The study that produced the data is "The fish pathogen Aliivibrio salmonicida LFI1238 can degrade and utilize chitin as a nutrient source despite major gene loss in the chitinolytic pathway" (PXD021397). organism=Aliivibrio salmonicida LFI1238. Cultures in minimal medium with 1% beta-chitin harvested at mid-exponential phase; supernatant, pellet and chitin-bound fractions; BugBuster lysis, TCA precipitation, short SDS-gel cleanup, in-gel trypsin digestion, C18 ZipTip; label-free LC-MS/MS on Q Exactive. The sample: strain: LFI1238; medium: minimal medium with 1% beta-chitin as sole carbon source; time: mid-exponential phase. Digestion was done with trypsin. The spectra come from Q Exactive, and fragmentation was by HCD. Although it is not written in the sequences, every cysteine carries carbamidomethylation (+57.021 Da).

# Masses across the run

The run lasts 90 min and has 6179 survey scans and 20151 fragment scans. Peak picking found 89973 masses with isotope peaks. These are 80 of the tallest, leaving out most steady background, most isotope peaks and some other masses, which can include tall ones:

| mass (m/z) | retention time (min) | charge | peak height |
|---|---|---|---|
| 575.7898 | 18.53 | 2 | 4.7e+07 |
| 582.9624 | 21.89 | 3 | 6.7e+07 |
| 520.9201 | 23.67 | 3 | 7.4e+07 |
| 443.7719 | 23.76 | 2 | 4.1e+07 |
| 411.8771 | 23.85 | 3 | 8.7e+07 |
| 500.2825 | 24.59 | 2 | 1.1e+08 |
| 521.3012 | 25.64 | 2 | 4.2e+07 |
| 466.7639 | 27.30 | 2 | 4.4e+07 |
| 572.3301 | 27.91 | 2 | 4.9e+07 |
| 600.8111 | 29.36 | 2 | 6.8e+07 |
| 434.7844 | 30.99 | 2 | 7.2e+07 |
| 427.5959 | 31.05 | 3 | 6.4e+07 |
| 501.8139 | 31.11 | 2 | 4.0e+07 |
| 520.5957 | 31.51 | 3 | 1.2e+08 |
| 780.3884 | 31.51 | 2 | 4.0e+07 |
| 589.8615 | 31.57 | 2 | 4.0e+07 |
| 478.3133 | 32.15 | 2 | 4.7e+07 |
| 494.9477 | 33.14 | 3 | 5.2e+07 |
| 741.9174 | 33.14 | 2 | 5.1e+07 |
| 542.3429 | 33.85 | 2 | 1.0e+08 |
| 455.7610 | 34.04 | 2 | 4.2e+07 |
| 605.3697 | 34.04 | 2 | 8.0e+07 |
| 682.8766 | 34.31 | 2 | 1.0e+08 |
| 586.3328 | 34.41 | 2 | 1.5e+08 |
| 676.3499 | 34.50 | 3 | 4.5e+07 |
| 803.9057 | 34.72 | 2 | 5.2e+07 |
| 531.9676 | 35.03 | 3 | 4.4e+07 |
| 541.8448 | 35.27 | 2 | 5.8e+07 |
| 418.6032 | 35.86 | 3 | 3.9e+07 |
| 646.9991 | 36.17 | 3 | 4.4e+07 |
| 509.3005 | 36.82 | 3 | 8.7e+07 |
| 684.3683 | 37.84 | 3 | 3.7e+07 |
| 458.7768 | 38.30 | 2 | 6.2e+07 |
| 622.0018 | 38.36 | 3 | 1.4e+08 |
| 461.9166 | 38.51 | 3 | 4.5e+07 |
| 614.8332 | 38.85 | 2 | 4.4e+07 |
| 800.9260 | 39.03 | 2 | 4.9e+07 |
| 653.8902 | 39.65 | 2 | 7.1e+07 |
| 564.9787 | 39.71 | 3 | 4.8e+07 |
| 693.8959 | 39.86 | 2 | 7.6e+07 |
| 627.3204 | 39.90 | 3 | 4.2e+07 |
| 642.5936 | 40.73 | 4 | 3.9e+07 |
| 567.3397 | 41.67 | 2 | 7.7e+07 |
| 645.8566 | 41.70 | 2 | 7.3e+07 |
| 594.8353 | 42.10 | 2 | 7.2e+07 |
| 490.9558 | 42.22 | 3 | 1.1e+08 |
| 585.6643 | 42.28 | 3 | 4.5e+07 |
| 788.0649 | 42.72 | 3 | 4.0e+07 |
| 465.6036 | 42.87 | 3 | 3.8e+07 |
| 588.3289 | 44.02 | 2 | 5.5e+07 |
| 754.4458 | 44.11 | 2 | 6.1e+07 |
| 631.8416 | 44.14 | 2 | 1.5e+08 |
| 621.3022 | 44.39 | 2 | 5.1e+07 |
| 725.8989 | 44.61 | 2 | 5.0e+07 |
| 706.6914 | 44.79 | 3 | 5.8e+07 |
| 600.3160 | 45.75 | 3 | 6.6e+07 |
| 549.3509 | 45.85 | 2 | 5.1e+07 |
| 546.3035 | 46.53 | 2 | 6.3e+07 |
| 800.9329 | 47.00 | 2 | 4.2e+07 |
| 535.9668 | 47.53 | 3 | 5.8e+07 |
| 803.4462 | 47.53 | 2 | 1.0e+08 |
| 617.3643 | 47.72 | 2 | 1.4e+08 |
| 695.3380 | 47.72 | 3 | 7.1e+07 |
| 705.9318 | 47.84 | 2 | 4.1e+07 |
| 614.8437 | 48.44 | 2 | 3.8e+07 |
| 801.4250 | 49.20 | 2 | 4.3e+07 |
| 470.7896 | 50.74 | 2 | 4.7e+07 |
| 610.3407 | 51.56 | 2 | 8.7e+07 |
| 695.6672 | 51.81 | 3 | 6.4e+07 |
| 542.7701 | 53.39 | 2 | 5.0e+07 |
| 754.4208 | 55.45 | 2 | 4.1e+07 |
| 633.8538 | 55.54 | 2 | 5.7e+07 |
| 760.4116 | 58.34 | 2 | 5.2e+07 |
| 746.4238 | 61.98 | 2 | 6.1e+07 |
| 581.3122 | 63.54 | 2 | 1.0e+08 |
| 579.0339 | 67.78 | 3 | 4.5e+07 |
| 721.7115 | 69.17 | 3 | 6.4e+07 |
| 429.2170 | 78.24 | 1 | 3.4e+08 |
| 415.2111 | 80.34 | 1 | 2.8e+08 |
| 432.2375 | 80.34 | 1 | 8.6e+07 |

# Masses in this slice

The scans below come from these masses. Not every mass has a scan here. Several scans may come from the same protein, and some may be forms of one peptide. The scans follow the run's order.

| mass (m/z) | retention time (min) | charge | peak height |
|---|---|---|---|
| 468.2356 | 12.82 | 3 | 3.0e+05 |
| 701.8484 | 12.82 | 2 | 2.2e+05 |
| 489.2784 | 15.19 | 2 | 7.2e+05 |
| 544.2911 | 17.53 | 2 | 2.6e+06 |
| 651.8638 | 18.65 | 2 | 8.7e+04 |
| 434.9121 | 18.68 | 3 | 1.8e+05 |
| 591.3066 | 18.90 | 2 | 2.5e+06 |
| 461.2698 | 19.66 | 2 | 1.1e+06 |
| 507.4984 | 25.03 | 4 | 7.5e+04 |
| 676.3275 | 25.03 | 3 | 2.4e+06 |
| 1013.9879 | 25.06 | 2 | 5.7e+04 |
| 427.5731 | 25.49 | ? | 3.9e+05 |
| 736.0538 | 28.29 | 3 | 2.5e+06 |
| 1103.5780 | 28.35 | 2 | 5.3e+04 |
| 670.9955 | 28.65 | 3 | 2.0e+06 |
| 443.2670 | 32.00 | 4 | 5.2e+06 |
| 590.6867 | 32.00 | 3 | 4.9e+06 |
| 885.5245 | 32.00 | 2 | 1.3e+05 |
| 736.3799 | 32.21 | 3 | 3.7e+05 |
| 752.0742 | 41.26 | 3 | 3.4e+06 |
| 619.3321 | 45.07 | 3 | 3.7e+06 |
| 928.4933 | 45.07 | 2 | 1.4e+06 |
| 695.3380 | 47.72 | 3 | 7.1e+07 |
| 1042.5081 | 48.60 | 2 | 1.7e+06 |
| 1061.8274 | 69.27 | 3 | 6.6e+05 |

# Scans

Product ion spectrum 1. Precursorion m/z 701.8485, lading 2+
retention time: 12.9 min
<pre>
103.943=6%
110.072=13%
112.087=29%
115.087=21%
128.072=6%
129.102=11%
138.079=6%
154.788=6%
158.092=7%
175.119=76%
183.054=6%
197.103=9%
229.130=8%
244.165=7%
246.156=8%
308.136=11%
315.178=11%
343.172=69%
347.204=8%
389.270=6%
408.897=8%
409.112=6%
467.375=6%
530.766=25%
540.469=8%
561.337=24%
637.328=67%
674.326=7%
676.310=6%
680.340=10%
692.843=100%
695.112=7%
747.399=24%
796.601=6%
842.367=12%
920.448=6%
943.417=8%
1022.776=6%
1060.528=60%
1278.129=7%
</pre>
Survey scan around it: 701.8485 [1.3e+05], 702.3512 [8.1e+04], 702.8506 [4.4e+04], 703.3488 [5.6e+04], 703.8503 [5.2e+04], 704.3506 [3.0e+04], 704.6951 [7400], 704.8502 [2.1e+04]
Best hit: EGRPSEGETLTAR
Match confidence: almost certain
Other candidates: n/a
Annotation: 112.087 imm. R-17, 158.092 y1-17, 175.119 y1, 229.130 y2-17, 246.156 y2, 315.178 a3, 343.172 b3, 347.204 y3, 530.766 y10^2, 561.337 y5, 637.328 y12^2, 692.843 precursor-18^2, 747.399 y7, 842.367 b8, 943.417 b9, 1060.528 y10

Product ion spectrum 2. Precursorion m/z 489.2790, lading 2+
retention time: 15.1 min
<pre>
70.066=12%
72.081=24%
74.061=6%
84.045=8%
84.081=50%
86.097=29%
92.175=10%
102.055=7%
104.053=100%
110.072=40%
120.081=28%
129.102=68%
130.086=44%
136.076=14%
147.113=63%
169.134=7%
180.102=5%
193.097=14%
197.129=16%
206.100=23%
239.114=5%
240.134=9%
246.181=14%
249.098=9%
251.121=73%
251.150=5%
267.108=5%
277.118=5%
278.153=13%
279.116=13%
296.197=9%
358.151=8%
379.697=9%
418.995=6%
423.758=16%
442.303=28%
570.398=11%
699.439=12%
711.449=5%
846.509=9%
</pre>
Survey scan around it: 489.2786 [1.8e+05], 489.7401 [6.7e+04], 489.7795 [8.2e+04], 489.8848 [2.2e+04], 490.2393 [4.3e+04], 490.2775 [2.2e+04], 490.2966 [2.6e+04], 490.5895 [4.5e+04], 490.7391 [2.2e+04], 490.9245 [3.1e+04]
Best hit: MFEKPVVK
Match confidence: almost certain
Other candidates: n/a
Annotation: 70.066 imm. P, 72.081 imm. V, 84.045 imm. E-18, 84.081 imm. K-17, 102.055 imm. E, 104.053 imm. M, 120.081 imm. F, 129.102 y1-18, 130.086 y1-17, 147.113 y1, 169.134 internal-PV-28, 197.129 internal-PV, 246.181 y2, 251.121 a2, 277.118 internal-FE, 279.116 b2, 296.197 internal-PVV, 423.758 y7^2, 442.303 y4, 570.398 y5, 699.439 y6, 846.509 y7

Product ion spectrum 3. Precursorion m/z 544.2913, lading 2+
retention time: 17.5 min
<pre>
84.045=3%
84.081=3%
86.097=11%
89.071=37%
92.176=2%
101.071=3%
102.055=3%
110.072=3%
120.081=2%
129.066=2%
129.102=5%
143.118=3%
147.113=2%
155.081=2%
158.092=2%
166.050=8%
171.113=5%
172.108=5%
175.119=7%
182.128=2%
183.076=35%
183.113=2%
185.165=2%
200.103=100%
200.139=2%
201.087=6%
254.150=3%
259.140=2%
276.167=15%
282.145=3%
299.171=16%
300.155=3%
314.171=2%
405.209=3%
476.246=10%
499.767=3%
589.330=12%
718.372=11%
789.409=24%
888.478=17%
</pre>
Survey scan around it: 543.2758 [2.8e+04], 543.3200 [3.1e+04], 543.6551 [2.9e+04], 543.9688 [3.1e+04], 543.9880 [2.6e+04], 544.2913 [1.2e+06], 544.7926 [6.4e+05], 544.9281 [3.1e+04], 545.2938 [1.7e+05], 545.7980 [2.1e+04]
Best hit: AQVAELAETR
Match confidence: almost certain
Other candidates: n/a
Annotation: 84.045 imm. E-18, 86.097 imm. L/I, 101.071 imm. Q, 102.055 imm. E, 143.118 internal-VA-28, 158.092 y1-17, 171.113 internal-VA, 172.108 a2, 175.119 y1, 183.076 b2-17, 200.103 b2, 201.087 internal-AE, 259.140 y2-17, 276.167 y2, 282.145 b3-17, 299.171 b3, 300.155 internal-VAE, 314.171 internal-AEL, 405.209 y3, 476.246 y4, 499.767 y9-18^2, 589.330 y5, 718.372 y6, 789.409 y7, 888.478 y8

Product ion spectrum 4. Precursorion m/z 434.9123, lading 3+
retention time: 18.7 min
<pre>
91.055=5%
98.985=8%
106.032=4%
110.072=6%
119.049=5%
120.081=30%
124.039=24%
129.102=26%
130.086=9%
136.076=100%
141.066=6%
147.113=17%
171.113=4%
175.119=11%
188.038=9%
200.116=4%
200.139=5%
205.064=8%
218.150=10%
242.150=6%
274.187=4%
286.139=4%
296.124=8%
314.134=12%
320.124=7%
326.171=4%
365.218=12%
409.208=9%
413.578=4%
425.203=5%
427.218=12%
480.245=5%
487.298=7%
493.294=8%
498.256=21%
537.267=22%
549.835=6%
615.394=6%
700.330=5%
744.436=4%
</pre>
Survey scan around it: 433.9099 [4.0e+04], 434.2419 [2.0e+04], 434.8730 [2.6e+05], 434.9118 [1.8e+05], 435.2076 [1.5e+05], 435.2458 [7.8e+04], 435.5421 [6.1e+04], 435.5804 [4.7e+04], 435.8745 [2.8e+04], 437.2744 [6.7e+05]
Best hit: GM[+15.9949]LGALEKNVVR
Match confidence: highly likely
Other candidates: n/a
Annotation: 141.066 b2-64, 175.119 y1, 205.064 b2, 274.187 y2, 413.578 precursor-64^3, 487.298 y4, 493.294 y9^2, 549.835 y10^2, 615.394 y5, 744.436 y6

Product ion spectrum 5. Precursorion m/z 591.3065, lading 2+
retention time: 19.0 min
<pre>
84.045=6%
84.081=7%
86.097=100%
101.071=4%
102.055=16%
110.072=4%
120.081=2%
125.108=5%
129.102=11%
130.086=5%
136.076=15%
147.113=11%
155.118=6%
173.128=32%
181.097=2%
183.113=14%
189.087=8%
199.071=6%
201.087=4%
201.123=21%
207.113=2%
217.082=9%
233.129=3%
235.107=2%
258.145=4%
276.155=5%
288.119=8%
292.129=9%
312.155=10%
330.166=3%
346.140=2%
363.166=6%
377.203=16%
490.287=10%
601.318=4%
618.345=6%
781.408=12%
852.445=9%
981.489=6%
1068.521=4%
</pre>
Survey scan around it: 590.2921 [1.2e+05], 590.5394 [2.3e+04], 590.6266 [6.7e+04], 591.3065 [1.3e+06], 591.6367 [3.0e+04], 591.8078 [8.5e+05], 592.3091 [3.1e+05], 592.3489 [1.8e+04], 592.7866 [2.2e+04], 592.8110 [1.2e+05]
Best hit: LSEAYQITEK
Match confidence: almost certain
Other candidates: n/a
Annotation: 84.045 imm. E-18, 84.081 imm. K-17, 86.097 imm. L/I, 101.071 imm. Q, 102.055 imm. E, 129.102 y1-18, 130.086 y1-17, 136.076 imm. Y, 147.113 y1, 173.128 a2, 183.113 b2-18, 189.087 internal-SE-28, 199.071 internal-SE-18, 201.087 internal-EA, 201.123 b2, 207.113 internal-AY-28, 217.082 internal-SE, 235.107 internal-AY, 258.145 y2-18, 276.155 y2, 288.119 internal-SEA, 292.129 internal-YQ, 312.155 b3-18, 330.166 b3, 363.166 internal-AYQ, 377.203 y3, 490.287 y4, 601.318 y5-17, 618.345 y5, 781.408 y6, 852.445 y7, 981.489 y8, 1068.521 y9

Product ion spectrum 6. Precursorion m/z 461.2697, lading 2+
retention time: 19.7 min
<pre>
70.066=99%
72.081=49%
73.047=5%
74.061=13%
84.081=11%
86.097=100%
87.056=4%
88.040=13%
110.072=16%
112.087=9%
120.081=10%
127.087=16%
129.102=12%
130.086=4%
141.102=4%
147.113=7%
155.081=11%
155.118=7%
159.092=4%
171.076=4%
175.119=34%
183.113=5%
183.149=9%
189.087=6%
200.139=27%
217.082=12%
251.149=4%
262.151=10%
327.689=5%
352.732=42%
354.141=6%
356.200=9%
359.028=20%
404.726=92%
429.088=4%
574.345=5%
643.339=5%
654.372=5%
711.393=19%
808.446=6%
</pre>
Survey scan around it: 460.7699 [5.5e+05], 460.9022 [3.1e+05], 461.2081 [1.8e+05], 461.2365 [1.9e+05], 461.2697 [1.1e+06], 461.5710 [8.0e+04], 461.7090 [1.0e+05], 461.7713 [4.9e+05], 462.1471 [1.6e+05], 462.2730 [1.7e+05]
Best hit: IPGGFFKR
Match confidence: almost certain
Other candidates: n/a
Annotation: 70.066 imm. P, 84.081 imm. K-17, 86.097 imm. L/I, 112.087 imm. R-17, 120.081 imm. F, 127.087 internal-PG-28, 155.081 internal-PG, 175.119 y1, 183.149 a2, 327.689 y5^2, 356.200 y6^2, 404.726 y7^2, 654.372 y5, 711.393 y6, 808.446 y7

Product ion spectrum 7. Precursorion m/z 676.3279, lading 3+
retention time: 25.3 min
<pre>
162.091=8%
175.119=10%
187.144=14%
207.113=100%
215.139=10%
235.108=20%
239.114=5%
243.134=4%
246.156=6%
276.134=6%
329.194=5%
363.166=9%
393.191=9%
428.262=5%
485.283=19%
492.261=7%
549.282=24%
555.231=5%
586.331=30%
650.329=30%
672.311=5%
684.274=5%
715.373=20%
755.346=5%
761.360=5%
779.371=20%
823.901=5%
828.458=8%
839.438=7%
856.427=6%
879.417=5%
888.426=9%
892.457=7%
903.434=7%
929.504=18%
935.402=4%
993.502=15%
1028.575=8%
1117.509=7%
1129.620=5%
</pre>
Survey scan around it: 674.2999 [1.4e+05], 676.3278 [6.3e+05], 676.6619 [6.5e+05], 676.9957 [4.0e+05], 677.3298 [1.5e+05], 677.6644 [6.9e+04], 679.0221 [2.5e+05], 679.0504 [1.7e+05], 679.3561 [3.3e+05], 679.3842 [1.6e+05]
Best hit: SFQYGNHTVTLETGVM[+15.9949]AR
Match confidence: almost certain
Other candidates: n/a
Annotation: 175.119 y1, 187.144 internal-TL-28, 207.113 a2, 215.139 internal-TL, 235.108 b2, 239.114 internal-HT, 243.134 internal-LE, 246.156 y2, 276.134 internal-FQ, 329.194 y3-64, 363.166 b3, 393.191 y3, 428.262 y4-64, 485.283 y5-64, 492.261 y4, 549.282 y5, 586.331 y6-64, 650.329 y6, 715.373 y7-64, 761.360 y7-18, 779.371 y7, 823.901 y15-18^2, 828.458 y8-64, 888.426 y16-17^2, 892.457 y8, 929.504 y9-64, 935.402 b8, 993.502 y9, 1028.575 y10-64, 1117.509 b10-18, 1129.620 y11-64

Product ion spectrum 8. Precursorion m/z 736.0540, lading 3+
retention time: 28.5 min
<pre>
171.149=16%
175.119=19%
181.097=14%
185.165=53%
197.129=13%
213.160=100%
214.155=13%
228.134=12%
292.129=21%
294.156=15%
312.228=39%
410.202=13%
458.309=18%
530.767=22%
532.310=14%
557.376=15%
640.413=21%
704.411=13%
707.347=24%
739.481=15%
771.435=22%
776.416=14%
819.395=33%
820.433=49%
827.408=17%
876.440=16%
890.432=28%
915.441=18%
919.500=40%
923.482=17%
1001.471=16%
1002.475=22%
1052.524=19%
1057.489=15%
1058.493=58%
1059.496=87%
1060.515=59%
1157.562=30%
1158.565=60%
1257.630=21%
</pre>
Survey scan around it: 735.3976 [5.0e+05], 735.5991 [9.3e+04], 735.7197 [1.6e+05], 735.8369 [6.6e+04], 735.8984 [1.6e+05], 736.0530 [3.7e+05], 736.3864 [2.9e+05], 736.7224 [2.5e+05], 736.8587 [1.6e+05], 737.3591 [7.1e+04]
Best hit: VGHINGELVLNPSNTELANSK
Match confidence: highly likely
Other candidates: n/a
Annotation: 294.156 b3, 530.767 y10^2, 532.310 y5, 707.347 b7, 820.433 b8, 876.440 y8, 919.500 b9

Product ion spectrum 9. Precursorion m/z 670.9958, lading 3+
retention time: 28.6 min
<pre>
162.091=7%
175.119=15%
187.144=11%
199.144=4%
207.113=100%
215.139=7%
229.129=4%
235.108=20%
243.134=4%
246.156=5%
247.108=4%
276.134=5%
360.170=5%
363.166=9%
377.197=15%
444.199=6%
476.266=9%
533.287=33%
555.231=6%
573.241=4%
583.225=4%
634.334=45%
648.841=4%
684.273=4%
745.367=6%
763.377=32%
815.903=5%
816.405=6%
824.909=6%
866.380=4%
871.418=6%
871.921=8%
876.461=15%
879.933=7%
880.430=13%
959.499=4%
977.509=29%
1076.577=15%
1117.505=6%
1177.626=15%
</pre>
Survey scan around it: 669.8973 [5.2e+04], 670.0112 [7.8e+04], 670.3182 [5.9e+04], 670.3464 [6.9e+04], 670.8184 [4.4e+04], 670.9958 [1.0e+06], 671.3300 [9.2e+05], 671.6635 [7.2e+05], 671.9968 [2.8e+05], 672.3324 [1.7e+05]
Against scan 7, this peptide measures about 16.00 Da lighter. Shared peaks include that scan's b2, b3, y1 and y2. Moved by the same mass: scan 7's y3 to 377.197, y4 to 476.266, y5 to 533.287, y6 to 634.334, y7 to 763.377.
Best hit: SFQYGNHTVTLETGVMAR
Match confidence: almost certain
Other candidates: n/a
Annotation: 175.119 y1, 187.144 internal-TL-28, 207.113 a2, 215.139 internal-TL, 229.129 y2-17, 235.108 b2, 243.134 internal-LE, 246.156 y2, 276.134 internal-FQ, 360.170 y3-17, 363.166 b3, 377.197 y3, 476.266 y4, 533.287 y5, 634.334 y6, 648.841 y12-18^2, 745.367 y7-18, 763.377 y7, 815.903 y15-18^2, 816.405 y15-18^2 13C, 824.909 y15^2, 876.461 y8, 879.933 y16-18^2, 880.430 y16-17^2, 959.499 y9-18, 977.509 y9, 1076.577 y10, 1117.505 b10-18, 1177.626 y11

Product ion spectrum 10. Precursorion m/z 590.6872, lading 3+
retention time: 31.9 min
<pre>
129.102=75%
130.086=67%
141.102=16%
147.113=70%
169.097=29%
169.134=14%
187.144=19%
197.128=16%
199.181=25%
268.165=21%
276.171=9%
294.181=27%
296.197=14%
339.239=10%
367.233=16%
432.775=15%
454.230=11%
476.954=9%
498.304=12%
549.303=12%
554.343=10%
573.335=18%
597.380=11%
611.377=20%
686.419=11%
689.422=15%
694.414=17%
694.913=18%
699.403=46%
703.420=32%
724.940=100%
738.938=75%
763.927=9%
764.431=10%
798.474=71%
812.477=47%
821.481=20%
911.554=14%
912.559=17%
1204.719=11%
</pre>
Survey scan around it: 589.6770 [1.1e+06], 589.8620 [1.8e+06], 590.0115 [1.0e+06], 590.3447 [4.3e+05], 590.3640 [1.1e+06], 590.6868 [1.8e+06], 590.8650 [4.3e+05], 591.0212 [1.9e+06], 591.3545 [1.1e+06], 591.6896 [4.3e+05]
Best hit: LIDRPIRPLFPSAFK
Match confidence: highly likely
Other candidates: n/a
Annotation: 129.102 y1-18, 130.086 y1-17, 147.113 y1, 199.181 a2, 276.171 y2-18, 294.181 y2, 432.775 b7^2, 476.954 y12^3, 498.304 b4, 549.303 y5, 611.377 b10^2, 694.414 b12-18^2, 694.913 b12-18^2 13C, 703.420 b12^2, 738.938 b13^2, 763.927 y13-17^2, 764.431 y13-17^2 13C, 812.477 b14^2, 1204.719 b10-17
Probably co-isolated: APVVLPAGVEVK, charge 2, m/z 589.86; its peaks: 169.097 b2, 268.165 b3, 367.233 b4, 699.403 y7, 911.554 y9

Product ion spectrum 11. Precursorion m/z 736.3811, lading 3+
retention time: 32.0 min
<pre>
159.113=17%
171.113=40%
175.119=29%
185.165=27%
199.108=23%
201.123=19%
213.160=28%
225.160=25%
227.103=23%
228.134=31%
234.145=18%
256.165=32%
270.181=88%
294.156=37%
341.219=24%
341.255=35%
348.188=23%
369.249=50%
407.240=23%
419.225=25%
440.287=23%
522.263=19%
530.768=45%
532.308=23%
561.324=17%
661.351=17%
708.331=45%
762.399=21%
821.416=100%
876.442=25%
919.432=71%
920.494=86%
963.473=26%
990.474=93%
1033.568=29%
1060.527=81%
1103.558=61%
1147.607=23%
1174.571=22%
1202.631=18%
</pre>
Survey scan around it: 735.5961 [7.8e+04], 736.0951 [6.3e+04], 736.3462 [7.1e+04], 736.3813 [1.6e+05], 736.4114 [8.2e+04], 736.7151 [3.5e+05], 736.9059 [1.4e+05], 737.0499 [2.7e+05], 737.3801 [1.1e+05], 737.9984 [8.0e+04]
Compared with scan 8, the neutral mass is about 0.98 Da heavier. Recurring here: scan 8's b3, y5, y8 and y10^2. Moved by the same mass: scan 8's b7 to 708.331, b8 to 821.416.
Best hit: VGHIN[+0.9840]GELVLNPSNTELANSK
Match confidence: almost certain
Other candidates: n/a
Annotation: 185.165 internal-LV-28, 213.160 internal-LV, 228.134 internal-LN, 234.145 y2, 294.156 b3, 348.188 y3, 407.240 b4, 419.225 y4, 440.287 internal-LVLN, 522.263 b5, 530.768 y10^2, 532.308 y5, 661.351 y6, 708.331 b7, 762.399 y7, 821.416 b8, 876.442 y8, 963.473 y9, 1033.568 b10, 1060.527 y10, 1147.607 b11, 1174.571 y11

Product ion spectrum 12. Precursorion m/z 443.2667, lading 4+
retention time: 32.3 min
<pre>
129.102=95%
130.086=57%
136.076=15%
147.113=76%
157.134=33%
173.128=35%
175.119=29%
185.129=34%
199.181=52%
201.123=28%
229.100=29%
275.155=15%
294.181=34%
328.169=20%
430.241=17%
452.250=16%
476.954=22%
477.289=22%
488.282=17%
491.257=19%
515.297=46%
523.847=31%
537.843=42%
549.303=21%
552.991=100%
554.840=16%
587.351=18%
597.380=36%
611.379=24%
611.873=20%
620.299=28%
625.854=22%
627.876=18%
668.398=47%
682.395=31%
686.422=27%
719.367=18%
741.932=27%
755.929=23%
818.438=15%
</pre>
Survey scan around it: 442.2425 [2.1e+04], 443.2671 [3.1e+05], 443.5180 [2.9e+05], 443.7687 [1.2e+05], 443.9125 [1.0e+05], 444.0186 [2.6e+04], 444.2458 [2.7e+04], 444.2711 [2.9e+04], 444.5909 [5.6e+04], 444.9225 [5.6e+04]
The same neutral mass as scan 10, in a different charge state and at about the same time. Shared peaks include that scan's b10^2, y1, y2, y5 and y12^3.
Best hit: LIDRPIRPLFPSAFK
Match confidence: almost certain
Other candidates: n/a
Annotation: 129.102 y1-18, 130.086 y1-17, 147.113 y1, 199.181 a2, 275.155 y5^2, 294.181 y2, 452.250 y4, 476.954 y12^3, 477.289 y12^3 13C, 515.297 y13^3, 537.843 b9^2, 549.303 y5, 552.991 y14^3, 611.379 b10^2, 627.876 y11-18^2

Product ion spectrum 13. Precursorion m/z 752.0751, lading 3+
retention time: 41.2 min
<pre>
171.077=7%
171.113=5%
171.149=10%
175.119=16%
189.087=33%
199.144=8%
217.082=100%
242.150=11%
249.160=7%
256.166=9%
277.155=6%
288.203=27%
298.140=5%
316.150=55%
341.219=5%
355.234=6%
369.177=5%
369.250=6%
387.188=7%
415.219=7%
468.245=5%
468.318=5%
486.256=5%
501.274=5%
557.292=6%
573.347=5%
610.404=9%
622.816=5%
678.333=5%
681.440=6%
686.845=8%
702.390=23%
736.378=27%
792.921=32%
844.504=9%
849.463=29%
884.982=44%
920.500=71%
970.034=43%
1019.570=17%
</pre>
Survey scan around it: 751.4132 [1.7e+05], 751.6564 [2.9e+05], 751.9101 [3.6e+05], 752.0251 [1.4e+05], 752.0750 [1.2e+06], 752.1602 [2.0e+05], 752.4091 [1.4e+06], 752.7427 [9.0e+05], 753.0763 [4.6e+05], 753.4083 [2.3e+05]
Best hit: SEVVAALLVQNEALDEREIR
Match confidence: almost certain
Other candidates: n/a
Annotation: 171.113 internal-VA, 171.149 internal-VV-28, 175.119 y1, 189.087 a2, 199.144 internal-VV, 217.082 b2, 242.150 internal-VAA, 256.166 internal-AAL, 288.203 y2, 298.140 b3-18, 316.150 b3, 341.219 internal-LVQ, 355.234 internal-VAAL, 369.250 internal-AALL, 415.219 b4, 468.245 b5-18, 486.256 b5, 501.274 y8^2, 557.292 b6, 573.347 y4, 622.816 y10^2, 678.333 y11-17^2, 686.845 y11^2, 702.390 y5, 736.378 y12^2, 792.921 y13^2, 849.463 y14^2, 884.982 y15^2, 920.500 y16^2, 970.034 y17^2, 1019.570 y18^2

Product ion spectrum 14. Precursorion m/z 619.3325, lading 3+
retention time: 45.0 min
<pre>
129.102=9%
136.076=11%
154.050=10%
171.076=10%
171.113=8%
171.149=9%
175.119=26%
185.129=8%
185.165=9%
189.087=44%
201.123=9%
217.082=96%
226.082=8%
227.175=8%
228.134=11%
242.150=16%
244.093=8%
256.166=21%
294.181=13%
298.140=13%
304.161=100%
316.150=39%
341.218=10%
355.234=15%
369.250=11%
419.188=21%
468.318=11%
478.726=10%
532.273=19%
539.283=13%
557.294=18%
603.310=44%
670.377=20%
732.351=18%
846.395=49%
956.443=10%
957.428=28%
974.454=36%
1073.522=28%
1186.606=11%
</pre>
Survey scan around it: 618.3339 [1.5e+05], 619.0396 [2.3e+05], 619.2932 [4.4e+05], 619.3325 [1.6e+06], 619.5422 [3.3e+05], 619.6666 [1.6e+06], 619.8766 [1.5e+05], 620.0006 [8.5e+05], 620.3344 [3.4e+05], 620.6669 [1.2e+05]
Against scan 13, the neutral mass is about 398.23 Da lighter. Recurring here: scan 13's b2, b3, b6 and y1. Moved by the same mass: that scan's y5 to 304.161 (y2 here).
Best hit: SEVVAALLVQNEALDER
Match confidence: almost certain
Other candidates: n/a
Annotation: 171.113 internal-VA, 175.119 y1, 185.129 internal-AL, 189.087 a2, 217.082 b2, 226.082 internal-NE-18, 227.175 internal-LL, 228.134 internal-VQ, 242.150 internal-VAA, 244.093 internal-NE, 256.166 internal-AAL, 298.140 b3-18, 304.161 y2, 316.150 b3, 341.218 internal-LVQ, 355.234 internal-VAAL, 369.250 internal-AALL, 419.188 y3, 478.726 y8-18^2, 532.273 y4, 539.283 b6-18, 557.294 b6, 603.310 y5, 670.377 b7, 732.351 y6, 846.395 y7, 956.443 y8-18, 957.428 y8-17, 974.454 y8, 1073.522 y9, 1186.606 y10

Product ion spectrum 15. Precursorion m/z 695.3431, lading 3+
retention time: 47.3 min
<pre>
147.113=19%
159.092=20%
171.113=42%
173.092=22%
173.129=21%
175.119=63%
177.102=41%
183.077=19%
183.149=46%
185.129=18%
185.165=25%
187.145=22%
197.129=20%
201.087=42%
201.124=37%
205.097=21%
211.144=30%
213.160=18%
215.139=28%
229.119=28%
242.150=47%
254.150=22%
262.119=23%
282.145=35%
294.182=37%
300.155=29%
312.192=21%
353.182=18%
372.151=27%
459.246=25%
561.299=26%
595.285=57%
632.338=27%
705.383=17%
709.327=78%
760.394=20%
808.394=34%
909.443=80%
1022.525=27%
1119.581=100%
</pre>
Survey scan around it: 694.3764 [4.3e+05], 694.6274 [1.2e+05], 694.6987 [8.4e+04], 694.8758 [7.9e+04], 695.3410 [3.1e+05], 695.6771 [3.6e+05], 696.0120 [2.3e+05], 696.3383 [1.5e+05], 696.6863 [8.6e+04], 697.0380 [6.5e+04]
Best hit: EAVAGQDFFPLTVNYQER
Match confidence: almost certain
Other candidates: n/a
Annotation: 171.113 internal-AV, 173.092 a2, 173.129 internal-TV-28, 175.119 y1, 183.077 b2-18, 183.149 internal-PL-28, 187.145 internal-LT-28, 197.129 internal-LT-18, 201.087 b2, 201.124 internal-TV, 211.144 internal-PL, 215.139 internal-LT, 242.150 internal-AVA, 282.145 b3-18, 294.182 internal-PLT-18, 300.155 b3, 312.192 internal-PLT, 353.182 b4-18, 372.151 internal-AGQD, 595.285 y4, 709.327 y5, 808.394 y6, 909.443 y7, 1022.525 y8, 1119.581 y9

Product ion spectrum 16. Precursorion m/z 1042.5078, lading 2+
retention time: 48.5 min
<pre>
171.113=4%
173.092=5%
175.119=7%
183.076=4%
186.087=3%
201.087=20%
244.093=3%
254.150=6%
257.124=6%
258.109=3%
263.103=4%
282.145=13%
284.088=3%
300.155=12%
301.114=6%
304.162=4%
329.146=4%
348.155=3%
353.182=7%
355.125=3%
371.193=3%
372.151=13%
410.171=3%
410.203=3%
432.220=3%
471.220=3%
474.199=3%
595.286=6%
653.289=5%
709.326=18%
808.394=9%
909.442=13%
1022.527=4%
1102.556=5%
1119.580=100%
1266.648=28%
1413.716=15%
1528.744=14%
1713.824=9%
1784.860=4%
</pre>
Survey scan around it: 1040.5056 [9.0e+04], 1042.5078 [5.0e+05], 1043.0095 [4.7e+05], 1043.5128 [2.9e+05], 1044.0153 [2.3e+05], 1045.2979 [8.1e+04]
The same neutral mass as scan 15, in a different charge state. Shared peaks include scan 15's b3, y1, y4, y5, y6, y7, y8 and y9.
Best hit: EAVAGQDFFPLTVNYQER
Match confidence: almost certain
Other candidates: n/a
Annotation: 171.113 internal-AV, 173.092 a2, 175.119 y1, 183.076 b2-18, 186.087 internal-GQ, 201.087 b2, 244.093 internal-QD, 257.124 internal-AGQ, 258.109 internal-QE, 263.103 internal-DF, 282.145 b3-18, 300.155 b3, 301.114 internal-GQD, 304.162 y2, 353.182 b4-18, 371.193 b4, 372.151 internal-AGQD, 410.171 internal-DFF, 410.203 b5-18, 432.220 y3, 595.286 y4, 653.289 b7-18, 709.326 y5, 808.394 y6, 909.442 y7, 1022.527 y8, 1102.556 y9-17, 1119.580 y9, 1266.648 y10, 1413.716 y11, 1528.744 y12, 1713.824 y14, 1784.860 y15

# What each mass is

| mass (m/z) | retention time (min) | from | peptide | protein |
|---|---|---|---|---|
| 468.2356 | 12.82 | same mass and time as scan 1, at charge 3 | EGRPSEGETLTAR | pnp |
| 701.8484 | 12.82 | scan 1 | EGRPSEGETLTAR | pnp |
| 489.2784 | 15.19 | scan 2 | MFEKPVVK | pnp |
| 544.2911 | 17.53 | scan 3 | AQVAELAETR | pnp |
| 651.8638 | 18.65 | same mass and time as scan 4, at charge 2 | GM[+15.9949]LGALEKNVVR | pnp |
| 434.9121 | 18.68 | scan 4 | GM[+15.9949]LGALEKNVVR | pnp |
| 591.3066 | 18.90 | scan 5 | LSEAYQITEK | pnp |
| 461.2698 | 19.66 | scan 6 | IPGGFFKR | pnp |
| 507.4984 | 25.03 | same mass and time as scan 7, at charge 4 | SFQYGNHTVTLETGVM[+15.9949]AR | pnp |
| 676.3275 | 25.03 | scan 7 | SFQYGNHTVTLETGVM[+15.9949]AR | pnp |
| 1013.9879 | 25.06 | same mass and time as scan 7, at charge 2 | SFQYGNHTVTLETGVM[+15.9949]AR | pnp |
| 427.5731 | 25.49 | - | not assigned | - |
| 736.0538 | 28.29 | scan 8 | VGHINGELVLNPSNTELANSK | pnp |
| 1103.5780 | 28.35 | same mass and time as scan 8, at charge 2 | VGHINGELVLNPSNTELANSK | pnp |
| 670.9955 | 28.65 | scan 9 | SFQYGNHTVTLETGVMAR | pnp |
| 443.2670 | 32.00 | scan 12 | LIDRPIRPLFPSAFK | pnp |
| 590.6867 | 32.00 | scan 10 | LIDRPIRPLFPSAFK | pnp |
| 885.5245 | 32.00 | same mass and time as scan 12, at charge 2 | LIDRPIRPLFPSAFK | pnp |
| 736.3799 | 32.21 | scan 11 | VGHIN[+0.9840]GELVLNPSNTELANSK | pnp |
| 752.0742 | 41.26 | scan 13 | SEVVAALLVQNEALDEREIR | pnp |
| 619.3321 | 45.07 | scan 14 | SEVVAALLVQNEALDER | pnp |
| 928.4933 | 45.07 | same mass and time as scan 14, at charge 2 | SEVVAALLVQNEALDER | pnp |
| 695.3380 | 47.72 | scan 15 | EAVAGQDFFPLTVNYQER | pnp |
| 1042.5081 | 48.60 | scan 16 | EAVAGQDFFPLTVNYQER | pnp |
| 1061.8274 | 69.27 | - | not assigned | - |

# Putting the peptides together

- Scans 1, 2, 3, 4, 5, 6, 7, 8, 9, 10, 11, 12, 13, 14, 15 and 16: 12 peptides of Polyribonucleotide nucleotidyltransferase (pnp, B6ENE6). These scans cover residues 1-26, 50-67, 74-109, 155-175, 245-264 and 276-307 of its 709 residues.